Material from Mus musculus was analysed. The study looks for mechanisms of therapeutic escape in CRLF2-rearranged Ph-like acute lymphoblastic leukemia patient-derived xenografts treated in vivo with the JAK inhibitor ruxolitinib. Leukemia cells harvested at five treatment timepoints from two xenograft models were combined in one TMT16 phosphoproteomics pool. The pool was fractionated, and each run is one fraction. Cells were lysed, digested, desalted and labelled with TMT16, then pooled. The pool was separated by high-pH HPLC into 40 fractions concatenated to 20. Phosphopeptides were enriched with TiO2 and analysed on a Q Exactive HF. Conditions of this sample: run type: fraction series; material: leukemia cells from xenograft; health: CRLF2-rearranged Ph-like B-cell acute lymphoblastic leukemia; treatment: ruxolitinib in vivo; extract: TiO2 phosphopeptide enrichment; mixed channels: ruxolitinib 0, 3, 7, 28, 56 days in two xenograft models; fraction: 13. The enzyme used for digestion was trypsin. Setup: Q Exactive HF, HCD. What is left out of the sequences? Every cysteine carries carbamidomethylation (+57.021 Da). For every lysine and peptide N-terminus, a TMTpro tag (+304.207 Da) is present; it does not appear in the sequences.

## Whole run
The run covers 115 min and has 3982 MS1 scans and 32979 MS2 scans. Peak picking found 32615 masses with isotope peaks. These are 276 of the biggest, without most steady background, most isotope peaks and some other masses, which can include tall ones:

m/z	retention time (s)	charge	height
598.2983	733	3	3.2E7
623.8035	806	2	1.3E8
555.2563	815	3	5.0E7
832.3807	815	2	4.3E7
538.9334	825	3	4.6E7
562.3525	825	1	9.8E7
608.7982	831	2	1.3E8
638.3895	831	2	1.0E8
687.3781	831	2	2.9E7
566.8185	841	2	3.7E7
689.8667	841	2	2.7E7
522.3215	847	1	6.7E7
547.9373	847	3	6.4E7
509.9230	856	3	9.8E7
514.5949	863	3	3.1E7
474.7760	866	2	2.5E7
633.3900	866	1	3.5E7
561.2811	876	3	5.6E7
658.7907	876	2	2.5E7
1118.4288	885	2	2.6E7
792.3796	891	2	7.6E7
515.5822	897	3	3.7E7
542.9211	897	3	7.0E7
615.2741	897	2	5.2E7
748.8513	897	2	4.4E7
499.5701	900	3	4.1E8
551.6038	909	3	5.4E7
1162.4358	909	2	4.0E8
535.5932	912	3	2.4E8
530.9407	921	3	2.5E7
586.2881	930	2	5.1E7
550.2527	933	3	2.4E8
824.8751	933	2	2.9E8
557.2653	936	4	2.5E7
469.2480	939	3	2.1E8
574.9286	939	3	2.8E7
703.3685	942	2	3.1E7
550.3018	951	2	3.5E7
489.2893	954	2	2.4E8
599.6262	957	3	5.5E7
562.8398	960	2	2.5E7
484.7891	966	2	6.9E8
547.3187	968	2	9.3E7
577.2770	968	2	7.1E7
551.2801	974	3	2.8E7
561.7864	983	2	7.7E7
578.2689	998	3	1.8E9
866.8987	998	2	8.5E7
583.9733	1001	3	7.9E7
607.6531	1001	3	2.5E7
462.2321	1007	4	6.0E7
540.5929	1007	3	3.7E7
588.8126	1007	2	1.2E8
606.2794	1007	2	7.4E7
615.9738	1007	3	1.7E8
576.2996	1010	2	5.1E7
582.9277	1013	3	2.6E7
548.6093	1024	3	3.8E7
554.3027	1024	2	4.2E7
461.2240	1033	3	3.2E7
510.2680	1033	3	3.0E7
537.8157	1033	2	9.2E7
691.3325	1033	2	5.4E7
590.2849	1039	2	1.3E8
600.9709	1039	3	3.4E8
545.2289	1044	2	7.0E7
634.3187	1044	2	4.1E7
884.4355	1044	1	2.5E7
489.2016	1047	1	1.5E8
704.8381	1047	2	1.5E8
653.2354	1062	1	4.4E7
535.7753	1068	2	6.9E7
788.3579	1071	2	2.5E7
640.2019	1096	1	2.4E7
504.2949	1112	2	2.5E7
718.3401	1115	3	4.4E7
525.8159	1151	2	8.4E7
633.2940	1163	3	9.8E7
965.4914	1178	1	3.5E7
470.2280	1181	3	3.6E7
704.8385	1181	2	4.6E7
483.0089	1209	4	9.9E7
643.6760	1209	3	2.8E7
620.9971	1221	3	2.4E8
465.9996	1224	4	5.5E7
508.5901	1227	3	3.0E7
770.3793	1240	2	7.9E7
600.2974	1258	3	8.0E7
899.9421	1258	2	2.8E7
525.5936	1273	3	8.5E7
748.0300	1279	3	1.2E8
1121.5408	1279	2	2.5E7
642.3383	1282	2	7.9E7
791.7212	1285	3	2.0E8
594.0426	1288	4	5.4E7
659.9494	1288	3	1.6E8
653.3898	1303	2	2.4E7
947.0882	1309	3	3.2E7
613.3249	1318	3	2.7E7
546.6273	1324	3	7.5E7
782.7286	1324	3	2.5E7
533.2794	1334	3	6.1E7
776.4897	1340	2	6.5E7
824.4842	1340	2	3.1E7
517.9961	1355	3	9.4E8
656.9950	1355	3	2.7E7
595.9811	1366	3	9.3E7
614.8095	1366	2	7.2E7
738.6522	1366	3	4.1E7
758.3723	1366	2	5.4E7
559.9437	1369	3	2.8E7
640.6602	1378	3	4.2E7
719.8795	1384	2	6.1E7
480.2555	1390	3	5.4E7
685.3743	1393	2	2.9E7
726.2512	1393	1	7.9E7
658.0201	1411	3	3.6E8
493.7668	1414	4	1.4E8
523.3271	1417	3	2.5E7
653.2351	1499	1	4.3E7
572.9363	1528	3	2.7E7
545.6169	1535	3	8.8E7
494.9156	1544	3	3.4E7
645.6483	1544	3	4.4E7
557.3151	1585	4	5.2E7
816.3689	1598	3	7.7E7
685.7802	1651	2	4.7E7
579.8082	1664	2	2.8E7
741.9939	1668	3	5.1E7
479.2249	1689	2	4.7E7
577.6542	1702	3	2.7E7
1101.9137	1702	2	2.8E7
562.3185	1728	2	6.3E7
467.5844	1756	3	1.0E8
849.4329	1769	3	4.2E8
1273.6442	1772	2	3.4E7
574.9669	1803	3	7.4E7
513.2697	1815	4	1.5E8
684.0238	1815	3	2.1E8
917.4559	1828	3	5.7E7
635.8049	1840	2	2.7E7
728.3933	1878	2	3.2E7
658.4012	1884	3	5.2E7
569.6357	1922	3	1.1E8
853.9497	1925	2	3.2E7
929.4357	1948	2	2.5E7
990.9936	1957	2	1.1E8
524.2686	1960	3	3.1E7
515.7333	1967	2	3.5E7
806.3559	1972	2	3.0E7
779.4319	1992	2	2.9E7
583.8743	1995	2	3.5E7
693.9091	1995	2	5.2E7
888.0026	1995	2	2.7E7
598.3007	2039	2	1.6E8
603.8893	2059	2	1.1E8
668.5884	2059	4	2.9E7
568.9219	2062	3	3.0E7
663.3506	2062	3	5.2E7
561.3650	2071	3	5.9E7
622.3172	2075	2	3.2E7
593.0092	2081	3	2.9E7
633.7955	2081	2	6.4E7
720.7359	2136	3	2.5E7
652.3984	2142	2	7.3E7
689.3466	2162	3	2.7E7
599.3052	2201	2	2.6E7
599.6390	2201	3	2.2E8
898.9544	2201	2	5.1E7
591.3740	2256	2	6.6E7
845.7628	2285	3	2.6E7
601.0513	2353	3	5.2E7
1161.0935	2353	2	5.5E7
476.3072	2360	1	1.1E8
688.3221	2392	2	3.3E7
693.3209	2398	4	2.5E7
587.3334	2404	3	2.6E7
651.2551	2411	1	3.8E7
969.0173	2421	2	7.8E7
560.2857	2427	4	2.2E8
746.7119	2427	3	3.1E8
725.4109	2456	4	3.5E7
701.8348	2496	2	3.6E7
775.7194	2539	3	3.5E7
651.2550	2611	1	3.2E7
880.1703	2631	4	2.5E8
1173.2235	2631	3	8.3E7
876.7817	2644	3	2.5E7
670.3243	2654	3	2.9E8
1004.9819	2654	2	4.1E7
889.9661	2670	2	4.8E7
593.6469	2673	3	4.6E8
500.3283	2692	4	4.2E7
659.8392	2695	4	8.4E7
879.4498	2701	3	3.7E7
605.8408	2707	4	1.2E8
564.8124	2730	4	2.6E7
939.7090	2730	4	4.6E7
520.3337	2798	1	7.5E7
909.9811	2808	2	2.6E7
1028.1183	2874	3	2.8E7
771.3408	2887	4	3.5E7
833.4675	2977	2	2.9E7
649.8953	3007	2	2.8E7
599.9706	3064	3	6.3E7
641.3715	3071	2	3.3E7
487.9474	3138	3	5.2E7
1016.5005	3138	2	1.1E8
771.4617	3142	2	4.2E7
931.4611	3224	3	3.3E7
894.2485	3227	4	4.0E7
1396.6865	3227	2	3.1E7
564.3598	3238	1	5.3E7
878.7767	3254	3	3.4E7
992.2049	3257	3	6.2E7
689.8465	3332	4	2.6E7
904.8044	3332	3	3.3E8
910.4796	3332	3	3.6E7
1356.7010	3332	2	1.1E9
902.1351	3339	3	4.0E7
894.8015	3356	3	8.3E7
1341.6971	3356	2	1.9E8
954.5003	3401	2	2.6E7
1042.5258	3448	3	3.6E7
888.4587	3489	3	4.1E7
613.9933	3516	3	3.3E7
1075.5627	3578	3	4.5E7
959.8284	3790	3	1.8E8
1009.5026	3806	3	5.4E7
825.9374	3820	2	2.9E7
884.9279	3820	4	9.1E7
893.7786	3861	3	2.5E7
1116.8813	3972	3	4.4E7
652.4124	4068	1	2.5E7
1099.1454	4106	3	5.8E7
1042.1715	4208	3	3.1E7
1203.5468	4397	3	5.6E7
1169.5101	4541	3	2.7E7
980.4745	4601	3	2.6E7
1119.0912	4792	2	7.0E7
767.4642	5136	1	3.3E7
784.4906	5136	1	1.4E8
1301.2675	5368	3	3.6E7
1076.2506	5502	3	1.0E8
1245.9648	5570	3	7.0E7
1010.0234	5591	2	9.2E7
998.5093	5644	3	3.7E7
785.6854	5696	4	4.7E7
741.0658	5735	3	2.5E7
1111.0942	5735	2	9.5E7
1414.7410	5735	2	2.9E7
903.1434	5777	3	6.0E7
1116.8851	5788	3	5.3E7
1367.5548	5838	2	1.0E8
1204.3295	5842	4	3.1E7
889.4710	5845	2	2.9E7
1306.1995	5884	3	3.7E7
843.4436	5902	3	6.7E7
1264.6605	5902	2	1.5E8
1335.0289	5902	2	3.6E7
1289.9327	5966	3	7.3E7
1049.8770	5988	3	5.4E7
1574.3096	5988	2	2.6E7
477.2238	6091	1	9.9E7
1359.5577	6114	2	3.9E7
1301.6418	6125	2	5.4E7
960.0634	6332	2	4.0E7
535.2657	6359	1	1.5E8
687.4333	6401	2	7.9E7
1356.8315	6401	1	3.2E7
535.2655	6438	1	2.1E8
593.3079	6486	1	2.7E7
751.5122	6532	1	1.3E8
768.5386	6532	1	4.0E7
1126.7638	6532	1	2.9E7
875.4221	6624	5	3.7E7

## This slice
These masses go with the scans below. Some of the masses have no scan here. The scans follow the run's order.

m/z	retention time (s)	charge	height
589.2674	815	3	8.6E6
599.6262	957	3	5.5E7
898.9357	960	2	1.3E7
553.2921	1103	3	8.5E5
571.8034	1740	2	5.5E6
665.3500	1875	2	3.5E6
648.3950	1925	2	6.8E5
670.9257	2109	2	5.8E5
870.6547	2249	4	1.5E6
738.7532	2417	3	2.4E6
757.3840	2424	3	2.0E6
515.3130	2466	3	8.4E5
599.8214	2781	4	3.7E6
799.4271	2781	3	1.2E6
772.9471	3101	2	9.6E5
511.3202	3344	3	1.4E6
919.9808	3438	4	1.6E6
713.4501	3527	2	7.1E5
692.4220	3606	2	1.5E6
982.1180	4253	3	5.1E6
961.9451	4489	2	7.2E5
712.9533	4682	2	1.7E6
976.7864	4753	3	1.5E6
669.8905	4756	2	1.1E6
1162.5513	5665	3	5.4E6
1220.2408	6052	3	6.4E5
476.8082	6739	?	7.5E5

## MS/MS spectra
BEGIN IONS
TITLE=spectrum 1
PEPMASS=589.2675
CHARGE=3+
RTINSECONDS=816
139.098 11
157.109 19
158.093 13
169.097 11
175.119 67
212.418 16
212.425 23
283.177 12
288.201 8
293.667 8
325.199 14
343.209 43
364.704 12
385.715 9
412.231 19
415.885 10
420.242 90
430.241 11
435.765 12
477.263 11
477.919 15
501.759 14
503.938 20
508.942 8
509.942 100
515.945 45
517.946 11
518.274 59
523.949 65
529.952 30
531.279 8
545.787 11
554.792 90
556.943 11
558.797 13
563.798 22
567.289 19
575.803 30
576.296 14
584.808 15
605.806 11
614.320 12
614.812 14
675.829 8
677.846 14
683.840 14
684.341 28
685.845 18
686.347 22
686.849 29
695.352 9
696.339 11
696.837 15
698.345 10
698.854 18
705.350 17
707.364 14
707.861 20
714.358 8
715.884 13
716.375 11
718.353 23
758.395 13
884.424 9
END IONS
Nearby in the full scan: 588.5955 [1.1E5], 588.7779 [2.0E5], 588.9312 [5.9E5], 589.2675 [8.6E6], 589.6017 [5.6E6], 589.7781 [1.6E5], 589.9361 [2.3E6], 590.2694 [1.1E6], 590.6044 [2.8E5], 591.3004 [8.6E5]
Candidate peptides: {"DGHRYS[+79.9663]RS[+79.9663]PAR": "65%", "DGHRY[+79.9663]SRS[+79.9663]PAR": "30%"}
Assigned peaks, taking the likeliest candidate: 157.109 [y1-H2O+] | 158.093 [y1-NH3+] | 175.119 [y1+] | 325.199 [y3-H2O+] | 343.209 [y3+] | 385.715 [b4++] | 412.231 [y4-H3PO4+] | 420.242 [b1+] | 477.263 [b2+] | 501.759 [b6-H3PO4++] | 614.320 [b3+]

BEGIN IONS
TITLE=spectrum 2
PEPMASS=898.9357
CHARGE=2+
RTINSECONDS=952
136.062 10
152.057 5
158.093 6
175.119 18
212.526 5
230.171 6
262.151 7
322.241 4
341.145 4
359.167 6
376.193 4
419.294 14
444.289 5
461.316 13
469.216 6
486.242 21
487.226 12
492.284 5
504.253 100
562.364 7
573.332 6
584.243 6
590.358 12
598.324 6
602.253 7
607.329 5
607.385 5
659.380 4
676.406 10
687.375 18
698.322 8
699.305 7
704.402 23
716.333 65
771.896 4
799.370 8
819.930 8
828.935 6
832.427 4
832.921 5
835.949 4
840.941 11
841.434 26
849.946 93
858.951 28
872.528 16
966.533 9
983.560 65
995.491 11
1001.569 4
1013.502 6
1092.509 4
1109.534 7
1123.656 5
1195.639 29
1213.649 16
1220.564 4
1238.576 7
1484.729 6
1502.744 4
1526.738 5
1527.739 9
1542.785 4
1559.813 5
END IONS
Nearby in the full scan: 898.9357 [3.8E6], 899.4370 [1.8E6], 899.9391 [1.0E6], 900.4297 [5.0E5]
Candidate peptides: {"RENPVT[+79.9663]PDQNSR": "99%"}
Assigned peaks: 158.093 [y1-NH3+] | 175.119 [y1+] | 262.151 [y2+] | 341.145 [internal ENP] | 359.167 [y3-NH3+] | 376.193 [y3+] | 461.316 [b1+] | 486.242 [y4-H2O+] | 487.226 [y4-NH3+] | 492.284 [b6-H3PO4++] | 504.253 [y4+] | 562.364 [a2+] | 573.332 [b2-NH3+] | 590.358 [b2+] | 598.324 [b8-H3PO4++] | 602.253 [y5-NH3+] | 676.406 [a3+] | 687.375 [b3-NH3+] | 698.322 [y6-H2O+] | 699.305 [y6-NH3+] | 704.402 [b3+] | 716.333 [y6+] | 799.370 [y7-H3PO4+] | 849.946 [parent-H3PO4++] | 983.560 [b6-H3PO4+] | 995.491 [y9-H3PO4+] | 1109.534 [y10-H3PO4+] | 1195.639 [b8-H3PO4+] | 1238.576 [y11-H3PO4+]

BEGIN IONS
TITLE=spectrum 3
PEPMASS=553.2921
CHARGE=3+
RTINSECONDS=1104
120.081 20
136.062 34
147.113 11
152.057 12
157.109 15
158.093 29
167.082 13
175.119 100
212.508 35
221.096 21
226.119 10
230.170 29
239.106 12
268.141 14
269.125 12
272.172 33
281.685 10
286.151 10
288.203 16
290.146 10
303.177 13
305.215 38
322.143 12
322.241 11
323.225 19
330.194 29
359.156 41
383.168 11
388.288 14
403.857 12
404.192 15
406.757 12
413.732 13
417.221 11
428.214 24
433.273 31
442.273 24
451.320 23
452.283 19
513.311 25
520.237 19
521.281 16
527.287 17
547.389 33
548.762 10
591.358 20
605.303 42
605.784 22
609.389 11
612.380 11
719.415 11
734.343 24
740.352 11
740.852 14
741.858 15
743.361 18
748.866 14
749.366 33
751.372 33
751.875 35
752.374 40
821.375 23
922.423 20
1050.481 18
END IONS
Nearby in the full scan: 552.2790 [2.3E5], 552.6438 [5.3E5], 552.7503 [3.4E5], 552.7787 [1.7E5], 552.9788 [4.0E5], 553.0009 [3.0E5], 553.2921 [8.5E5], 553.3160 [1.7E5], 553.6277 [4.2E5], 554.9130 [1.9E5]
Candidate peptides: {"FRQTSESTNQR": "99%"}
Assigned peaks: 120.081 [imm. F] | 157.109 [y1-H2O+] | 158.093 [y1-NH3+] | 175.119 [y1+] | 286.151 [y2-NH3+] | 303.177 [y2+] | 305.215 [cleaved tag] | 417.221 [y3+] | 452.283 [b1+] | 527.287 [b6++] | 591.358 [b2-NH3+] | 605.303 [y5+] | 719.415 [b3-NH3+] | 734.343 [y6+] | 821.375 [y7+] | 922.423 [y8+] | 1050.481 [y9+]

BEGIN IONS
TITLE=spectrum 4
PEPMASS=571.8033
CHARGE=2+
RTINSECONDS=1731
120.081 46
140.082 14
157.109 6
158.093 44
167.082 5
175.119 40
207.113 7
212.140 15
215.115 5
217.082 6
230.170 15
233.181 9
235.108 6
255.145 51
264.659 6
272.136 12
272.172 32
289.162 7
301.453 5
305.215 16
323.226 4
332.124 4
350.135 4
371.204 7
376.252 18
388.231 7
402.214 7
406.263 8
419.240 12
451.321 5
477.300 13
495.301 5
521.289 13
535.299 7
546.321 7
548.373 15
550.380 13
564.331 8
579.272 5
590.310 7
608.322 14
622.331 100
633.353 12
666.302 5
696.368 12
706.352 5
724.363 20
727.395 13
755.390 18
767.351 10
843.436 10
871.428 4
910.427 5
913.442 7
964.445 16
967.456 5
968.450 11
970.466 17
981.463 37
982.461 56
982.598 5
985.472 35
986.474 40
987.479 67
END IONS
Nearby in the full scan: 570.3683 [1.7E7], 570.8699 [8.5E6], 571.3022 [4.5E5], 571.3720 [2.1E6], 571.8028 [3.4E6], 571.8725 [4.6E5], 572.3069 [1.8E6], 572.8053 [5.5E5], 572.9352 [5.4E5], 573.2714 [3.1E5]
Candidate peptides: {"ATSCFPR": "99%"}
Assigned peaks: 120.081 [imm. F] | 157.109 [y1-H2O+] | 158.093 [y1-NH3+] | 175.119 [y1+] | 255.145 [y2-NH3+] | 272.172 [y2+] | 305.215 [cleaved tag] | 376.252 [b1+] | 402.214 [y3-NH3+] | 419.240 [y3+] | 477.300 [b2+] | 546.321 [b3-H2O+] | 564.331 [b3+] | 579.272 [y4+] | 666.302 [y5+] | 696.368 [a4+] | 706.352 [b4-H2O+] | 724.363 [b4+] | 767.351 [y6+] | 843.436 [a5+] | 871.428 [b5+]

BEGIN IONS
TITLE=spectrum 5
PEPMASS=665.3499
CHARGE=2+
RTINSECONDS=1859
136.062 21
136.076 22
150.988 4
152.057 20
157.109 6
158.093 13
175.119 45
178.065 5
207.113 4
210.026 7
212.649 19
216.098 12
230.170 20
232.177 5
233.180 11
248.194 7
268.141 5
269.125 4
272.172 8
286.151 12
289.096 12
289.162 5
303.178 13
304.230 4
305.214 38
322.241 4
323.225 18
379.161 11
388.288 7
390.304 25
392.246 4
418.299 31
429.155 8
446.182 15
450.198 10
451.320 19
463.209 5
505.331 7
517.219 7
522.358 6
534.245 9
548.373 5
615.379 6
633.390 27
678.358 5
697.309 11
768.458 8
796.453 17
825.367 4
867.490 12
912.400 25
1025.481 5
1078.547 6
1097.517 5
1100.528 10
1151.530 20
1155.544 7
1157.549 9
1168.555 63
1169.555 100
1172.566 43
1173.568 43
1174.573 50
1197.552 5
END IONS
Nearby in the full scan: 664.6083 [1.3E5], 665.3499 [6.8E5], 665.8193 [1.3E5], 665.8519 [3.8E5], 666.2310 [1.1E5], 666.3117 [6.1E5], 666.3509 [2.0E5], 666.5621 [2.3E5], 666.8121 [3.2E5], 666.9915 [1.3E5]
Candidate peptides: {"ISQYACQR": "99%"}
Assigned peaks: 136.076 [imm. Y] | 157.109 [y1-H2O+] | 158.093 [y1-NH3+] | 175.119 [y1+] | 286.151 [y2-NH3+] | 303.178 [y2+] | 305.214 [cleaved tag] | 379.161 [internal SQY] | 390.304 [a1+] | 418.299 [b1+] | 446.182 [y3-NH3+] | 450.198 [internal SQYA] | 463.209 [y3+] | 505.331 [b2+] | 517.219 [y4-NH3+] | 534.245 [y4+] | 615.379 [b3-H2O+] | 633.390 [b3+] | 697.309 [y5+] | 768.458 [a4+] | 796.453 [b4+] | 825.367 [y6+] | 867.490 [b5+] | 912.400 [y7+]

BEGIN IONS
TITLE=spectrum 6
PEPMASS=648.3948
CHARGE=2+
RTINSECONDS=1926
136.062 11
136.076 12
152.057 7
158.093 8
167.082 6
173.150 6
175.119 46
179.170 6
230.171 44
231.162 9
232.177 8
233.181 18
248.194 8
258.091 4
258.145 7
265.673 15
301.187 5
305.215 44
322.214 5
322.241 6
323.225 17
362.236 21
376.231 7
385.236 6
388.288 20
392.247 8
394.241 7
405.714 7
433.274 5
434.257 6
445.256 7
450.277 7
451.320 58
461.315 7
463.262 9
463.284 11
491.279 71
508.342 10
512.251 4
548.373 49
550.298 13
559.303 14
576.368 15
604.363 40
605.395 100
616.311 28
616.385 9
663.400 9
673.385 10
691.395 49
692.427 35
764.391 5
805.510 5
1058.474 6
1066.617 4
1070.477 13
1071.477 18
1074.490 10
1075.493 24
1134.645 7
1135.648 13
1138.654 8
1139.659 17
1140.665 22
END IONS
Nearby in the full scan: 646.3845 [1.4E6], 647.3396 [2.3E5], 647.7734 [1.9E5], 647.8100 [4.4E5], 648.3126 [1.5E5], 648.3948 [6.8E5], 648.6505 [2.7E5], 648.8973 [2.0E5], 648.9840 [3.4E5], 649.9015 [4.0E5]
Candidate peptides: {"GEISPGK": "99%"}
Assigned peaks: 305.215 [cleaved tag] | 362.236 [b1+] | 451.320 [y1+] | 463.284 [a2+] | 491.279 [b2+] | 508.342 [y2+] | 576.368 [a3+] | 604.363 [b3+] | 605.395 [y3+] | 663.400 [a4+] | 673.385 [b4-H2O+] | 691.395 [b4+] | 692.427 [y4+] | 805.510 [y5+]

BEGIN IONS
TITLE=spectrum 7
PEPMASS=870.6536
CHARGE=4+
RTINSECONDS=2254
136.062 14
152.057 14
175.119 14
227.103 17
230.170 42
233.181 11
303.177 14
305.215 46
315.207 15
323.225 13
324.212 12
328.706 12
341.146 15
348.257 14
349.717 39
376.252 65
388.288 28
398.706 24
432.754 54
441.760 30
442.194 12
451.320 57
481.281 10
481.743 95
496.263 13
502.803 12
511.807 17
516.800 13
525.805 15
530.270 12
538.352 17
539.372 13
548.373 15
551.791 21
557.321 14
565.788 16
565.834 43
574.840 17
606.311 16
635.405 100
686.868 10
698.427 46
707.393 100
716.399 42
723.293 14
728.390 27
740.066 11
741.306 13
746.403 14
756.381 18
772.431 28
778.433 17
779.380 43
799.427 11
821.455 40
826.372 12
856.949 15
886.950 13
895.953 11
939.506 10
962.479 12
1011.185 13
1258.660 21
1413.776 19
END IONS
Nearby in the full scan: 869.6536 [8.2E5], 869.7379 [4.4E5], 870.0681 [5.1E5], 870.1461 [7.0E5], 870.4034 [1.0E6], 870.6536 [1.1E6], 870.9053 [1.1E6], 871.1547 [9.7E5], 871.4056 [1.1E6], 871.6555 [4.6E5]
Candidate peptides: {"APRS[+79.9663]PS[+79.9663]PAPENTPSDPADQGART[+79.9663]PSK": "85%"}
Assigned peaks: 227.103 [internal PE] | 305.215 [cleaved tag] | 315.207 [b3++] | 341.146 [internal PEN] | 348.257 [a1+] | 349.717 [b4-H3PO4++] | 376.252 [b1+] | 398.706 [b4++] | 442.194 [internal PENT] | 451.320 [y1+] | 481.743 [b6-H3PO4++] | 530.270 [b7-H3PO4++] | 538.352 [y2+] | 565.788 [b8-H3PO4++] | 565.834 [y8-H3PO4++] | 606.311 [y8-NH3++] | 635.405 [y3+] | 698.427 [b4-H3PO4+] | 707.393 [y11-H3PO4++] | 756.381 [y11++] | 779.380 [b4-NH3+] | 826.372 [b12-H2O++] | 856.949 [y14-H3PO4++] | 962.479 [b6-H3PO4+] | 1413.776 [y11-H3PO4+]

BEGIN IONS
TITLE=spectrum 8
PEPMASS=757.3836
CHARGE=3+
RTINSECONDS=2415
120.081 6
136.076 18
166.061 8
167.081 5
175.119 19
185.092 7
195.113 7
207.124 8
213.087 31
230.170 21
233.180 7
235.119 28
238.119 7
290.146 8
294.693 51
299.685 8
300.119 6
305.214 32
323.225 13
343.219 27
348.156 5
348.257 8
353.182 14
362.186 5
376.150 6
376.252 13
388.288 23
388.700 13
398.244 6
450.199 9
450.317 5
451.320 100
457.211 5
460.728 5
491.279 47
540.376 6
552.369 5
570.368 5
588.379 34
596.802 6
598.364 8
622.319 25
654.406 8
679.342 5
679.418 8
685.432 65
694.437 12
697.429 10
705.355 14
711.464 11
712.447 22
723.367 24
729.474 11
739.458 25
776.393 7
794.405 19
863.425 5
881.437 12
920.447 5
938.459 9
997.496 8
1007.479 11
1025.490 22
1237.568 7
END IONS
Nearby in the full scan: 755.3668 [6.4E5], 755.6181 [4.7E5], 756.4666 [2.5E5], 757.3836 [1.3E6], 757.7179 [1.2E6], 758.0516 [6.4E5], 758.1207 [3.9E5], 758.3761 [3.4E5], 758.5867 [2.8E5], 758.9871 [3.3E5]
Candidate peptides: {"ADMTASGSPDYGQPHK": "99%"}
Assigned peaks: 136.076 [imm. Y] | 167.081 [internal SP-H2O] | 185.092 [internal SP] | 207.124 [internal PH-CO] | 213.087 [internal PD] | 235.119 [internal PH] | 294.693 [y2++] | 300.119 [internal SPD] | 305.214 [cleaved tag] | 343.219 [y3++] | 348.257 [a1+] | 376.150 [internal PDY] | 376.252 [b1+] | 451.320 [y1+] | 491.279 [b2+] | 570.368 [y2-H2O+] | 588.379 [y2+] | 622.319 [b3+] | 685.432 [y3+] | 705.355 [b4-H2O+] | 723.367 [b4+] | 776.393 [b5-H2O+] | 794.405 [b5+] | 863.425 [b6-H2O+] | 881.437 [b6+] | 920.447 [b7-H2O+] | 938.459 [b7+] | 997.496 [a8+] | 1007.479 [b8-H2O+] | 1025.490 [b8+] | 1237.568 [b10+]

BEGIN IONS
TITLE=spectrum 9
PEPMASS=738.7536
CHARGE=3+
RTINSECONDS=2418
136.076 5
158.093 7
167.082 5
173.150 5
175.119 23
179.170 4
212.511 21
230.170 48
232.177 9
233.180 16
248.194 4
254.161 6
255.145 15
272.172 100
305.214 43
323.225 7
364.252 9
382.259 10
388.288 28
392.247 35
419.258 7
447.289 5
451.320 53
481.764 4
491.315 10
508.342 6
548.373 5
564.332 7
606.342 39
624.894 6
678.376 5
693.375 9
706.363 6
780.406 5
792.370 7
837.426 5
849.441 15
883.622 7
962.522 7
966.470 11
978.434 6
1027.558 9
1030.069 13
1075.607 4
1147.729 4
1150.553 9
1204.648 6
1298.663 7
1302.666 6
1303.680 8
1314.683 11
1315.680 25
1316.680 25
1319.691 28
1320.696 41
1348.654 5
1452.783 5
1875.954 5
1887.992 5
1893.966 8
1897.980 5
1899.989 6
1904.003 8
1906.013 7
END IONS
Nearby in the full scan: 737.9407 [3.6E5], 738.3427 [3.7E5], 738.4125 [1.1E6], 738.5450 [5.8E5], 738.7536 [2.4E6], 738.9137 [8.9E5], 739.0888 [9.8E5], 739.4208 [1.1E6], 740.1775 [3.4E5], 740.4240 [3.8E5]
Candidate peptides: {"SVDSSGETTYKK": "99%"}
Assigned peaks: 136.076 [imm. Y] | 305.214 [cleaved tag] | 364.252 [a1+] | 392.247 [b1+] | 451.320 [y1+] | 491.315 [b2+] | 606.342 [b3+] | 624.894 [y5++] | 693.375 [b4+] | 780.406 [b5+] | 837.426 [b6+] | 883.622 [y2+] | 966.470 [b7+] | 1147.729 [y4+] | 1150.553 [b9-H2O+]

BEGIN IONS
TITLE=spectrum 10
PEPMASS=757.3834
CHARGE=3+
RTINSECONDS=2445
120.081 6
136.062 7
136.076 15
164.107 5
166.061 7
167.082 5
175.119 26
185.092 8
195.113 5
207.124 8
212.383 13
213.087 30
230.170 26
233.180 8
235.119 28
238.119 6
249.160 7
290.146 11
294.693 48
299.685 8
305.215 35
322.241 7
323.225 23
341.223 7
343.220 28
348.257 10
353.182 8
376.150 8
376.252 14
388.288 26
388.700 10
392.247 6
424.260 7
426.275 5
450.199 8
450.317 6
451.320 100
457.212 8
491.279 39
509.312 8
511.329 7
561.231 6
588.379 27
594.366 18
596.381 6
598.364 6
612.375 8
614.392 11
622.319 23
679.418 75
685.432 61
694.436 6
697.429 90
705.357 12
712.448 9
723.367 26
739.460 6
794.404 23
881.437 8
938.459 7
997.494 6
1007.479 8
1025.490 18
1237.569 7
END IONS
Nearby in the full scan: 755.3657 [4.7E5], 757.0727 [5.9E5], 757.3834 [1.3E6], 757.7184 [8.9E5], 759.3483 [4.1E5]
Same precursor as scan 8 and at about the same time. Recurring here: that scan's b7+, b8+, b10+, y1+, y2+, y2++, y3+ and y3++.
Candidate peptides: {"ADMTASGSPDYGQPHK": "99%"}
Assigned peaks: 136.076 [imm. Y] | 167.082 [internal SP-H2O] | 185.092 [internal SP] | 207.124 [internal PH-CO] | 213.087 [internal PD] | 235.119 [internal PH] | 294.693 [y2++] | 305.215 [cleaved tag] | 343.220 [y3++] | 348.257 [a1+] | 376.150 [internal PDY] | 376.252 [b1+] | 451.320 [y1+] | 491.279 [b2+] | 561.231 [internal PDYGQ] | 588.379 [y2+] | 622.319 [b3+] | 685.432 [y3+] | 705.357 [b4-H2O+] | 723.367 [b4+] | 794.404 [b5+] | 881.437 [b6+] | 938.459 [b7+] | 997.494 [a8+] | 1007.479 [b8-H2O+] | 1025.490 [b8+] | 1237.569 [b10+]

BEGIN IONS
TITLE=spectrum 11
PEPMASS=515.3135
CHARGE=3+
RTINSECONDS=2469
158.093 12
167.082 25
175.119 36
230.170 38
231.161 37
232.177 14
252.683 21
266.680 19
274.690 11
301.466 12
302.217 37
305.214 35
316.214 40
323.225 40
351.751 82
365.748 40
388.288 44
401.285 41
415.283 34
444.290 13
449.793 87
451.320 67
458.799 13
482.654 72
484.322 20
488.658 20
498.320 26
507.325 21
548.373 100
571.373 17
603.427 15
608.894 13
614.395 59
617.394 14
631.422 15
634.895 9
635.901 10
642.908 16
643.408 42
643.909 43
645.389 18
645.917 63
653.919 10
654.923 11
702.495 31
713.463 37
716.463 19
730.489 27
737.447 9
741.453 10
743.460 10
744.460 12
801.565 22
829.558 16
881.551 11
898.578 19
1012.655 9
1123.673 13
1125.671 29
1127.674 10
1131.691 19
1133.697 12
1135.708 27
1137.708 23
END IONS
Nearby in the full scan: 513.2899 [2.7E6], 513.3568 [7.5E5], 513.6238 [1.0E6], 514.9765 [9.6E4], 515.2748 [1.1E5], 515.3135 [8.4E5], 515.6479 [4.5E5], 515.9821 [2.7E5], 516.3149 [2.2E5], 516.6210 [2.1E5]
Candidate peptides: {"RAVVVS[+79.9663]PK": "99%"}
Assigned peaks: 231.161 [b1++] | 266.680 [b2++] | 274.690 [y2++] | 305.214 [cleaved tag] | 316.214 [b3++] | 365.748 [b4++] | 415.283 [b5++] | 449.793 [b6-H3PO4++] | 451.320 [y1+] | 482.654 [parent-H3PO4+++] | 498.320 [b7-H3PO4++] | 548.373 [y2+] | 603.427 [a3+] | 614.395 [b3-NH3+] | 617.394 [y3-H3PO4+] | 631.422 [b3+] | 702.495 [a4+] | 713.463 [b4-NH3+] | 716.463 [y4-H3PO4+] | 730.489 [b4+] | 801.565 [a5+] | 829.558 [b5+] | 898.578 [b6-H3PO4+]

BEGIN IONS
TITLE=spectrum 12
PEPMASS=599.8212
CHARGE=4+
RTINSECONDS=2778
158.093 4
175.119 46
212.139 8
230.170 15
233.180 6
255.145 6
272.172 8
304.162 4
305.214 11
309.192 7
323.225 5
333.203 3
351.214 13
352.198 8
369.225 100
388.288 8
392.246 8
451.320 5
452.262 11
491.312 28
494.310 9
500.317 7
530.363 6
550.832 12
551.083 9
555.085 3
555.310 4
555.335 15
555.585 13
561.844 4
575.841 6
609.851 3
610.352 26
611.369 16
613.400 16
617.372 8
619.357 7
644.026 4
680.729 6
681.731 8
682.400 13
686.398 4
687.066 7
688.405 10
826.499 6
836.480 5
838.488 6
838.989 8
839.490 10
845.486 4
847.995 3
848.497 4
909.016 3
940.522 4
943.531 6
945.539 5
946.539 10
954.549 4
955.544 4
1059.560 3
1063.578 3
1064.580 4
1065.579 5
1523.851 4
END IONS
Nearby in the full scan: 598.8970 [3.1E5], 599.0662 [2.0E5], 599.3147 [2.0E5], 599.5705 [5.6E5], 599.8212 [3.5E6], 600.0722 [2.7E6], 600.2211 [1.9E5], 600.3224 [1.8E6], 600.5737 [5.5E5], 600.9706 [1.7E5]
Candidate peptides: {"SYKYS[+79.9663]PKT[+79.9663]PPR": "99%"}
Assigned peaks: 158.093 [y1-NH3+] | 175.119 [y1+] | 255.145 [y2-NH3+] | 272.172 [y2+] | 305.214 [cleaved tag] | 351.214 [y3-H2O+] | 352.198 [y3-NH3+] | 369.225 [y3+] | 392.246 [b1+] | 452.262 [y4-H3PO4+] | 491.312 [y6-H3PO4++] | 494.310 [b3++] | 530.363 [internal PK] | 555.310 [b2+] | 575.841 [b4++] | 610.352 [b5-H3PO4++]

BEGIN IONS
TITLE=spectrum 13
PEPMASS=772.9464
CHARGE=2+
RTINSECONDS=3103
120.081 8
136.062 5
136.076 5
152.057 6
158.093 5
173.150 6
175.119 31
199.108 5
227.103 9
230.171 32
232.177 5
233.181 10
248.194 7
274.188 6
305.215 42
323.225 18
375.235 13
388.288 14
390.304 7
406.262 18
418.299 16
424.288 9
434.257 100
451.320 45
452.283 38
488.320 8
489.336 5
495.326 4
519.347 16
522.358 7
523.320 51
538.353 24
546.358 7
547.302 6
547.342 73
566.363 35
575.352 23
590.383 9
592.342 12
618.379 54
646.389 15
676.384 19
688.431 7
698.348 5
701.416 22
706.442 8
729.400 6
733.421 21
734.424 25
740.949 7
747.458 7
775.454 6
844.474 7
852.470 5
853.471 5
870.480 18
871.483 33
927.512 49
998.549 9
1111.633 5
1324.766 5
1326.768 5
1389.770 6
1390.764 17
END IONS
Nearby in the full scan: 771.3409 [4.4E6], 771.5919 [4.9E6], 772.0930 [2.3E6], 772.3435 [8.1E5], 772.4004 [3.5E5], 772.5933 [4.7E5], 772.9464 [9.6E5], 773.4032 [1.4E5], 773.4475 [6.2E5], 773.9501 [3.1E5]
Candidate peptides: {"ELAPEYSK": "99%"}
Assigned peaks: 136.076 [imm. Y] | 305.215 [cleaved tag] | 406.262 [a1+] | 434.257 [b1+] | 451.320 [y1+] | 519.347 [a2+] | 538.353 [y2+] | 547.342 [b2+] | 590.383 [a3+] | 618.379 [b3+] | 701.416 [y3+] | 844.474 [b5+] | 927.512 [y5+] | 998.549 [y6+] | 1111.633 [y7+]

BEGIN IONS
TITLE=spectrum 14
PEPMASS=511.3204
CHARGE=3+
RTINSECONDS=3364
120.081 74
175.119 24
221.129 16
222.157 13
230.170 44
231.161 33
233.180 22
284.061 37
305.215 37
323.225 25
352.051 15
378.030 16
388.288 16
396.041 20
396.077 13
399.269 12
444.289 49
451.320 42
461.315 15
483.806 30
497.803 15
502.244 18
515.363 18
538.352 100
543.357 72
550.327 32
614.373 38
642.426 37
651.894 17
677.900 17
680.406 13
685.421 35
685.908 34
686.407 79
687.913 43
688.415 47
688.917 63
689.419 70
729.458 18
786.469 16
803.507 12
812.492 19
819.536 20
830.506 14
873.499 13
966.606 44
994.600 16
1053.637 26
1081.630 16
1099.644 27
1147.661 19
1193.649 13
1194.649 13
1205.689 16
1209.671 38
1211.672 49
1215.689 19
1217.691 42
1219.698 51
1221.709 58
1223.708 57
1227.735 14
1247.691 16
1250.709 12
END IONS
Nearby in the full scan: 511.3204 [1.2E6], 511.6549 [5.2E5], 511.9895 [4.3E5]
Candidate peptides: {"RVVSTFSK": "99%"}
Assigned peaks: 120.081 [imm. F] | 231.161 [b1++] | 305.215 [cleaved tag] | 451.320 [y1+] | 461.315 [b1+] | 497.803 [b6++] | 538.352 [y2+] | 543.357 [b2-NH3+] | 642.426 [b3-NH3+] | 685.421 [y3+] | 729.458 [b4-NH3+] | 786.469 [y4+] | 830.506 [b5-NH3+] | 873.499 [y5+] | 966.606 [a6+] | 994.600 [b6+] | 1053.637 [a7+] | 1081.630 [b7+]

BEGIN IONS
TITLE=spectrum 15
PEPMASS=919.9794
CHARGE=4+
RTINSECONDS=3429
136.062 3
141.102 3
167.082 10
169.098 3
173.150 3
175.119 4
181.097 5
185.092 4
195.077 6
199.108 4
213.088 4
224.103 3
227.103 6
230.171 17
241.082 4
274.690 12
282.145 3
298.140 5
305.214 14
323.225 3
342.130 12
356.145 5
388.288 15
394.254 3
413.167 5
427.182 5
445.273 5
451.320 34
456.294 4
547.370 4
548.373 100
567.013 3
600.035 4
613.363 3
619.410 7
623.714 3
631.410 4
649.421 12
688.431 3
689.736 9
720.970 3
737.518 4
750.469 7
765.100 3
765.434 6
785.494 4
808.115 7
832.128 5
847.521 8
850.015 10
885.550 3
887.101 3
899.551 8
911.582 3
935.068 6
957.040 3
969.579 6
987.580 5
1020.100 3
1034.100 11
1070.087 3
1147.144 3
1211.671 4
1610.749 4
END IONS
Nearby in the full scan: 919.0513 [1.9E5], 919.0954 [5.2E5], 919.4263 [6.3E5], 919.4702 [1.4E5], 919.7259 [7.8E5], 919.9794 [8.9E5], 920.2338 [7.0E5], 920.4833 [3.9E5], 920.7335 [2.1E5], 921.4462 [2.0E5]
Candidate peptides: {"KSSPKEEVAS[+79.9663]EPEEAAS[+79.9663]PTTPK picked at isotope +1": "99%"}
Assigned peaks: 167.082 [internal SP-H2O] | 181.097 [internal PT-H2O] | 185.092 [internal SP] | 199.108 [internal PT] | 227.103 [internal EP] | 274.690 [y2++] | 305.214 [cleaved tag] | 356.145 [internal EPE] | 427.182 [internal PEEA] | 451.320 [y1+] | 456.294 [b3++] | 548.373 [y2+] | 567.013 [b7+++] | 600.035 [b8+++] | 623.714 [b9+++] | 631.410 [y3-H2O+] | 649.421 [y3+] | 720.970 [b5++] | 737.518 [b1+] | 750.469 [y4+] | 785.494 [b6++] | 847.521 [y5+] | 850.015 [b7++] | 899.551 [b8++] | 911.582 [b3+] | 935.068 [b9++] | 969.579 [b10-H3PO4++] | 987.580 [y7-H3PO4+] | 1034.100 [b11-H3PO4++] | 1147.144 [b13-H3PO4++] | 1211.671 [b14-H3PO4++]

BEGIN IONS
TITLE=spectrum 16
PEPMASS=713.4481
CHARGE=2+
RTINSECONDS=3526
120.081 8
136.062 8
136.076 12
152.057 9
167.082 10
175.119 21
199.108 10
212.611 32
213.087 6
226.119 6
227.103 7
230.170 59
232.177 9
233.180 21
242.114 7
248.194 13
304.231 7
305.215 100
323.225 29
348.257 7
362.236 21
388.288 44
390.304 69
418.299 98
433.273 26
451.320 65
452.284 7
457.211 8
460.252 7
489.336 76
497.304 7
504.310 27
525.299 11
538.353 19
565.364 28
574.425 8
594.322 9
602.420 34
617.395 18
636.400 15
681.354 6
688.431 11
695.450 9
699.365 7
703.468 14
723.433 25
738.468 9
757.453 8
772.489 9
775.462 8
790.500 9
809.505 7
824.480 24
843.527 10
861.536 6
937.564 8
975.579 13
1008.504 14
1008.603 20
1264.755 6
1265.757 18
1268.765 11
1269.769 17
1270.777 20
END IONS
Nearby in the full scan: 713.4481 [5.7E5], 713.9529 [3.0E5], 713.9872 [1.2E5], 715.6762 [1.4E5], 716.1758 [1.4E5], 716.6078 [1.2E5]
Candidate peptides: {"IALTSANK": "95%"}
Assigned peaks: 305.215 [cleaved tag] | 390.304 [a1+] | 418.299 [b1+] | 451.320 [y1+] | 489.336 [b2+] | 565.364 [y2+] | 574.425 [a3+] | 602.420 [b3+] | 636.400 [y3+] | 703.468 [b4+] | 723.433 [y4+] | 772.489 [b5-H2O+] | 790.500 [b5+] | 824.480 [y5+] | 843.527 [b6-H2O+] | 861.536 [b6+] | 937.564 [y6+] | 975.579 [b7+] | 1008.603 [y7+]

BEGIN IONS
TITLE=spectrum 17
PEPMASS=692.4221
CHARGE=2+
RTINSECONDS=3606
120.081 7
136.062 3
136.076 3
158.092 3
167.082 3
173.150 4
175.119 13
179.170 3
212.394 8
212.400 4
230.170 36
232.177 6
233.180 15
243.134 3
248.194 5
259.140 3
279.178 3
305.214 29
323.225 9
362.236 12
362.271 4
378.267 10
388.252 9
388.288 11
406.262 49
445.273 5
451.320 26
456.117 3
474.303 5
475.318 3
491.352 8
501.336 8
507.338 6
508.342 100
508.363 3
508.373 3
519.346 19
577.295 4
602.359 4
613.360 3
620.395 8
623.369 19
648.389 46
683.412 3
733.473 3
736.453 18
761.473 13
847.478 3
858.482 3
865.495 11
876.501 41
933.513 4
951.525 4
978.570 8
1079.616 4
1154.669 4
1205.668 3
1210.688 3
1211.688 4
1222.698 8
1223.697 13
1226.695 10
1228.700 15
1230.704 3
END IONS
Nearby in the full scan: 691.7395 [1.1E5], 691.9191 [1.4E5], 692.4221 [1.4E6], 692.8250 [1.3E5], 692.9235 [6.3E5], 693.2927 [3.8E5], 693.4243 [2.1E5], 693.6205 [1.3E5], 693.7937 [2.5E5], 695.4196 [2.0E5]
Candidate peptides: {"TIELDGK": "95%"}
Assigned peaks: 243.134 [internal IE] | 305.214 [cleaved tag] | 378.267 [a1+] | 406.262 [b1+] | 451.320 [y1+] | 491.352 [a2+] | 501.336 [b2-H2O+] | 508.342 [y2+] | 519.346 [b2+] | 620.395 [a3+] | 623.369 [y3+] | 648.389 [b3+] | 683.412 [parent-H2O++] | 733.473 [a4+] | 736.453 [y4+] | 761.473 [b4+] | 847.478 [y5-H2O+] | 858.482 [b5-H2O+] | 865.495 [y5+] | 876.501 [b5+] | 933.513 [b6+]

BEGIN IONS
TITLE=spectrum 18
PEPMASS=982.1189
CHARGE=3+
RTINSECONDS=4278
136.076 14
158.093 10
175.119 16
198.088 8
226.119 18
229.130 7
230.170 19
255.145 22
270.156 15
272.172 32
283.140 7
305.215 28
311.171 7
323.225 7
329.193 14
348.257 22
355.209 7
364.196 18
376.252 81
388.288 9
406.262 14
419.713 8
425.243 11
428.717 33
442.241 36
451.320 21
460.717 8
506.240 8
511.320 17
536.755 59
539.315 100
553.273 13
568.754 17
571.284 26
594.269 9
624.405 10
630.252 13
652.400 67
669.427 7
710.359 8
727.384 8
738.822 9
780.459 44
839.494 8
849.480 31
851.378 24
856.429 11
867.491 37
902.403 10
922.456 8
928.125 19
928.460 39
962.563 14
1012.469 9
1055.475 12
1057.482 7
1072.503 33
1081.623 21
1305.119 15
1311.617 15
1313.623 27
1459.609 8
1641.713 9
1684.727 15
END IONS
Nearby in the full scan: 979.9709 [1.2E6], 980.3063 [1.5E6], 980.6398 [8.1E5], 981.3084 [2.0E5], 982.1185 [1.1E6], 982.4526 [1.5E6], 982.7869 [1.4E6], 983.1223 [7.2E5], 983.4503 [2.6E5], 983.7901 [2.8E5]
Candidate peptides: {"AYLQSITPQGYS[+79.9663]DSEERESM[+15.9949]PR": "75%", "AYLQSITPQGY[+79.9663]SDSEERESM[+15.9949]PR": "15%", "AYLQSIT[+79.9663]PQGYSDSEERESM[+15.9949]PR": "5%"}
Assigned peaks, taking the likeliest candidate: 136.076 [imm. Y] | 158.093 [y1-NH3+] | 175.119 [y1+] | 226.119 [internal PQ] | 255.145 [y2-NH3+] | 272.172 [y2+] | 283.140 [internal PQG] | 305.215 [cleaved tag] | 348.257 [a1+] | 355.209 [y3-CH4SO+] | 376.252 [b1+] | 428.717 [y7-CH4SO++] | 442.241 [y4-CH4SO+] | 460.717 [y7++] | 506.240 [y4+] | 511.320 [a2+] | 536.755 [y9-CH4SO++] | 539.315 [b2+] | 568.754 [y9++] | 571.284 [y5-CH4SO+] | 624.405 [a3+] | 652.400 [b3+] | 727.384 [y6-CH4SO+] | 780.459 [b4+] | 839.494 [a5+] | 849.480 [b5-H2O+] | 856.429 [y7-CH4SO+] | 867.491 [b5+] | 962.563 [b6-H2O+] | 1072.503 [y9-CH4SO+] | 1081.623 [b7+]

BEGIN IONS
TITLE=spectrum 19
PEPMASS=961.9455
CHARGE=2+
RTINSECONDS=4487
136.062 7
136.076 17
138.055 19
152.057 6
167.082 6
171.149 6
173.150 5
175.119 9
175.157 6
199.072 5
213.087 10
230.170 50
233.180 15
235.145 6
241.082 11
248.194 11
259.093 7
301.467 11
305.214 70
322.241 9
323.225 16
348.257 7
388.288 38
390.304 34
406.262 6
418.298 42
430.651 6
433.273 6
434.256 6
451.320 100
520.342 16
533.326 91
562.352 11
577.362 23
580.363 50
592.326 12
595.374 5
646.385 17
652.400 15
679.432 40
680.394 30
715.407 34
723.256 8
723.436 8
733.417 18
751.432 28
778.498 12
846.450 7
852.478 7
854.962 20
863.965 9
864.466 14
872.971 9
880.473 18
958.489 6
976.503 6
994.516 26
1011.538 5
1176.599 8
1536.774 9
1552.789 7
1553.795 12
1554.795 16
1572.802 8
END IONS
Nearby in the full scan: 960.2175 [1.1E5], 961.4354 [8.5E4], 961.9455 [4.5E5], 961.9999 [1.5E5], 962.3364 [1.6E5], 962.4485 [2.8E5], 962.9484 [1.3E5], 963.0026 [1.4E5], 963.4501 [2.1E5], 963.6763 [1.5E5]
Candidate peptides: {"LDFAENSS[+79.9663]GS[+79.9663]K": "60%", "LDFAENS[+79.9663]SGS[+79.9663]K": "30%", "LDFAENS[+79.9663]S[+79.9663]GSK": "10%"}
Assigned peaks, taking the likeliest candidate: 305.214 [cleaved tag] | 390.304 [a1+] | 418.298 [b1+] | 451.320 [y1+] | 520.342 [y2-H3PO4+] | 533.326 [b2+] | 577.362 [y3-H3PO4+] | 652.400 [a3+] | 680.394 [b3+] | 723.436 [a4+] | 733.417 [b4-H2O+] | 751.432 [b4+] | 852.478 [a5+] | 880.473 [b5+] | 976.503 [b6-H2O+] | 994.516 [b6+]

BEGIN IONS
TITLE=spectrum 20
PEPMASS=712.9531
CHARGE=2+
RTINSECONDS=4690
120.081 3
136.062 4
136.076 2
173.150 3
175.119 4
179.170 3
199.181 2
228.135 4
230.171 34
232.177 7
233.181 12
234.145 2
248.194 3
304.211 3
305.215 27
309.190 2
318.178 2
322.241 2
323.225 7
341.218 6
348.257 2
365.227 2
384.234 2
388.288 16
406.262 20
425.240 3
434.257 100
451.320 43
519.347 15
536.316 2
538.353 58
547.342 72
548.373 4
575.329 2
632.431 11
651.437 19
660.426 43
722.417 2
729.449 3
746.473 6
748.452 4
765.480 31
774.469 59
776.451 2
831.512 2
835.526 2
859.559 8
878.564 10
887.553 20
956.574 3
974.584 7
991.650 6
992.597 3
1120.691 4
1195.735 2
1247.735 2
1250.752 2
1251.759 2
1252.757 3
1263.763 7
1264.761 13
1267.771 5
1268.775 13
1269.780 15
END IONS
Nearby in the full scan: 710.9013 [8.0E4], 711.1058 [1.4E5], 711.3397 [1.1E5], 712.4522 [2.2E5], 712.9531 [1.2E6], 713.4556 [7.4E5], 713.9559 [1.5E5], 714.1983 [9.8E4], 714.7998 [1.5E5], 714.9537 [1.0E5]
Candidate peptides: {"ELINISK": "99%"}
Assigned peaks: 228.135 [internal IN] | 305.215 [cleaved tag] | 341.218 [internal LIN] | 406.262 [a1+] | 434.257 [b1+] | 451.320 [y1+] | 519.347 [a2+] | 538.353 [y2+] | 547.342 [b2+] | 632.431 [a3+] | 651.437 [y3+] | 660.426 [b3+] | 746.473 [a4+] | 748.452 [y4-NH3+] | 765.480 [y4+] | 774.469 [b4+] | 859.559 [a5+] | 878.564 [y5+] | 887.553 [b5+] | 956.574 [b6-H2O+] | 974.584 [b6+] | 991.650 [y6+]

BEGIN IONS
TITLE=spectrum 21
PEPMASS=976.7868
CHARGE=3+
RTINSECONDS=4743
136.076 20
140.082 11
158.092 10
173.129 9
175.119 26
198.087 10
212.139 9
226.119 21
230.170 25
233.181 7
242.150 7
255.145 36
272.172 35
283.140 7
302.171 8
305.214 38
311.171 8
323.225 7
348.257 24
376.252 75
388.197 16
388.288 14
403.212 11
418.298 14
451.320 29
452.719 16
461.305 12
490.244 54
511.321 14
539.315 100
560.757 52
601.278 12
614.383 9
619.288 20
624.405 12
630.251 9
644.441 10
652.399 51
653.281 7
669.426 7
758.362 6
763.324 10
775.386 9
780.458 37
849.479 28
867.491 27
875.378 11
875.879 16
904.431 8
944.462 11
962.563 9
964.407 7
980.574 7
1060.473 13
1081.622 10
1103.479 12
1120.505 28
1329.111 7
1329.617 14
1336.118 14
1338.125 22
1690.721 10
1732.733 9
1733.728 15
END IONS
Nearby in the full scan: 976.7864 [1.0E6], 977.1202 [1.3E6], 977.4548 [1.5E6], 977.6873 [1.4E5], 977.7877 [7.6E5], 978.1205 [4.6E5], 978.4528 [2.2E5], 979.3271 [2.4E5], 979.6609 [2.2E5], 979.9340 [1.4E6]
Candidate peptides: {"AYLQSITPQGYS[+79.9663]DSEERESMPR": "95%"}
Assigned peaks: 136.076 [imm. Y] | 158.092 [y1-NH3+] | 175.119 [y1+] | 226.119 [internal PQ] | 242.150 [internal LQ] | 255.145 [y2-NH3+] | 272.172 [y2+] | 283.140 [internal PQG] | 302.171 [internal SIT] | 305.214 [cleaved tag] | 348.257 [a1+] | 376.252 [b1+] | 388.197 [y6++] | 403.212 [y3+] | 452.719 [y7++] | 490.244 [y4+] | 511.321 [a2+] | 539.315 [b2+] | 560.757 [y9++] | 601.278 [y5-H2O+] | 619.288 [y5+] | 624.405 [a3+] | 652.399 [b3+] | 758.362 [y6-NH3+] | 775.386 [y6+] | 780.458 [b4+] | 849.479 [b5-H2O+] | 867.491 [b5+] | 875.378 [y15-H3PO4++] | 875.879 [y15-H3PO4++ 13C] | 904.431 [y7+] | 962.563 [b6-H2O+] | 980.574 [b6+] | 1081.622 [b7+] | 1103.479 [y9-NH3+] | 1120.505 [y9+]

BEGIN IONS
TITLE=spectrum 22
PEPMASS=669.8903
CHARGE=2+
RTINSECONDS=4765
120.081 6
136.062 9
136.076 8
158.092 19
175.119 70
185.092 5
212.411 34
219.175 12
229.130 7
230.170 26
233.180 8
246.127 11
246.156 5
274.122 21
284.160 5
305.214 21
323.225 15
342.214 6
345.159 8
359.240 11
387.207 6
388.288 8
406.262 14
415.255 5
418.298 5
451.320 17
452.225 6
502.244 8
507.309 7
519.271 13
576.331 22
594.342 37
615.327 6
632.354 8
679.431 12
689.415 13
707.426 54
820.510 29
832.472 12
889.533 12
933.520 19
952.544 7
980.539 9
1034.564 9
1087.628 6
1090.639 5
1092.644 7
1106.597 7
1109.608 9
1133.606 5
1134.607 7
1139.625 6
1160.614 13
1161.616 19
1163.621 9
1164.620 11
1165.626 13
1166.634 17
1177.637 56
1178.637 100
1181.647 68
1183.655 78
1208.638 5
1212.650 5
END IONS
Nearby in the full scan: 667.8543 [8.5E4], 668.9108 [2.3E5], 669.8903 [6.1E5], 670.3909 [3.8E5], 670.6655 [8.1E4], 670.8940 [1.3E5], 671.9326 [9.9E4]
Candidate peptides: {"TTSILCLAR": "99%"}
Assigned peaks: 158.092 [y1-NH3+] | 175.119 [y1+] | 229.130 [y2-NH3+] | 246.156 [y2+] | 305.214 [cleaved tag] | 342.214 [y3-NH3+] | 345.159 [internal CLA] | 359.240 [y3+] | 387.207 [internal ILC] | 406.262 [b1+] | 415.255 [internal TSIL] | 502.244 [y4-NH3+] | 507.309 [b2+] | 519.271 [y4+] | 576.331 [b3-H2O+] | 594.342 [b3+] | 615.327 [y5-NH3+] | 632.354 [y5+] | 679.431 [a4+] | 689.415 [b4-H2O+] | 707.426 [b4+] | 820.510 [b5+] | 832.472 [y7+] | 933.520 [y8+] | 952.544 [a6+] | 980.539 [b6+]

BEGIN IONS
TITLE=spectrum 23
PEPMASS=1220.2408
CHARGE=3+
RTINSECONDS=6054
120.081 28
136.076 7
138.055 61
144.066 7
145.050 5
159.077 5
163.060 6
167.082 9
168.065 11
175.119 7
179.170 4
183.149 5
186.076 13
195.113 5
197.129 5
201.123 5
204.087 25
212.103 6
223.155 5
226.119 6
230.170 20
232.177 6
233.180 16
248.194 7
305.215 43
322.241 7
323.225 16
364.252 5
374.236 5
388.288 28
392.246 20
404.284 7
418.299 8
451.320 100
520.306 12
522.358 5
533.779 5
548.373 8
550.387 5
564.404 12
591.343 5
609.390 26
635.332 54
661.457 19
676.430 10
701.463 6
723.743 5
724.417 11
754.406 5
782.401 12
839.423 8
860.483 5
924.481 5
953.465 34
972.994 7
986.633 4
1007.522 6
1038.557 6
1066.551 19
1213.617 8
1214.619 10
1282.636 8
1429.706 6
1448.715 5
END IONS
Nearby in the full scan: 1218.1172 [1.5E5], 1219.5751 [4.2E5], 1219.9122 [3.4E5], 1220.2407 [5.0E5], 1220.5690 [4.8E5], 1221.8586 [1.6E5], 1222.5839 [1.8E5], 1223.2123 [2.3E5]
Candidate peptides: {"SQDFGNLFS[+79.9663]FPSYS[+79.9663]QKSEDDSAK picked at isotope +2": "25%", "SQDFGNLFS[+79.9663]FPSYSQKS[+79.9663]EDDSAK picked at isotope +2": "20%", "SQDFGNLFSFPS[+79.9663]YS[+79.9663]QKSEDDSAK picked at isotope +2": "15%", "SQDFGNLFSFPS[+79.9663]YSQKS[+79.9663]EDDSAK picked at isotope +2": "15%"}
Assigned peaks, taking the likeliest candidate: 120.081 [imm. F] | 136.076 [imm. Y] | 159.077 [internal SA] | 305.215 [cleaved tag] | 364.252 [a1+] | 392.246 [b1+] | 451.320 [y1+] | 520.306 [b2+] | 522.358 [y2+] | 609.390 [y3+] | 635.332 [b3+] | 724.417 [y4+] | 754.406 [a4+] | 782.401 [b4+] | 839.423 [b5+] | 924.481 [y11-H3PO4++] | 953.465 [b6+] | 1038.557 [a7+] | 1066.551 [b7+] | 1213.617 [b8+] | 1214.619 [b8+ 13C] | 1282.636 [b9-H3PO4+] | 1429.706 [b10-H3PO4+]

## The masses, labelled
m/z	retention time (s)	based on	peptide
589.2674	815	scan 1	DGHRYS[+79.9663]RS[+79.9663]PAR (site uncertain)
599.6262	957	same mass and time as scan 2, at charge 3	RENPVT[+79.9663]PDQNSR
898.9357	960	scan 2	RENPVT[+79.9663]PDQNSR
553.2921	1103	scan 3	FRQTSESTNQR
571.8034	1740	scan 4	ATSCFPR
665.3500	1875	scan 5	ISQYACQR
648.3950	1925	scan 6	GEISPGK
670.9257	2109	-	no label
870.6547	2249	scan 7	APRS[+79.9663]PS[+79.9663]PAPENTPSDPADQGART[+79.9663]PSK
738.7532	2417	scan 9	SVDSSGETTYKK
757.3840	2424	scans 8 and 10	ADMTASGSPDYGQPHK
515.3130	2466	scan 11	RAVVVS[+79.9663]PK
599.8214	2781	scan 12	SYKYS[+79.9663]PKT[+79.9663]PPR
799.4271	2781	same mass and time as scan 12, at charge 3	SYKYS[+79.9663]PKT[+79.9663]PPR
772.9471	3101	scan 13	ELAPEYSK
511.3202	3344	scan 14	RVVSTFSK
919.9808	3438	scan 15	KSSPKEEVAS[+79.9663]EPEEAAS[+79.9663]PTTPK picked at isotope +1
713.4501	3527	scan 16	IALTSANK
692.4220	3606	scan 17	TIELDGK
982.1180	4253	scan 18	AYLQSITPQGYS[+79.9663]DSEERESM[+15.9949]PR (site uncertain)
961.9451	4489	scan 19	LDFAENSS[+79.9663]GS[+79.9663]K (site uncertain)
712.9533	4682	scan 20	ELINISK
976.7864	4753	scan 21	AYLQSITPQGYS[+79.9663]DSEERESMPR
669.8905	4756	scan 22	TTSILCLAR
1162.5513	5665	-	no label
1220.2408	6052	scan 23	SQDFGNLFS[+79.9663]FPSYS[+79.9663]QKSEDDSAK picked at isotope +2 (only a guess)
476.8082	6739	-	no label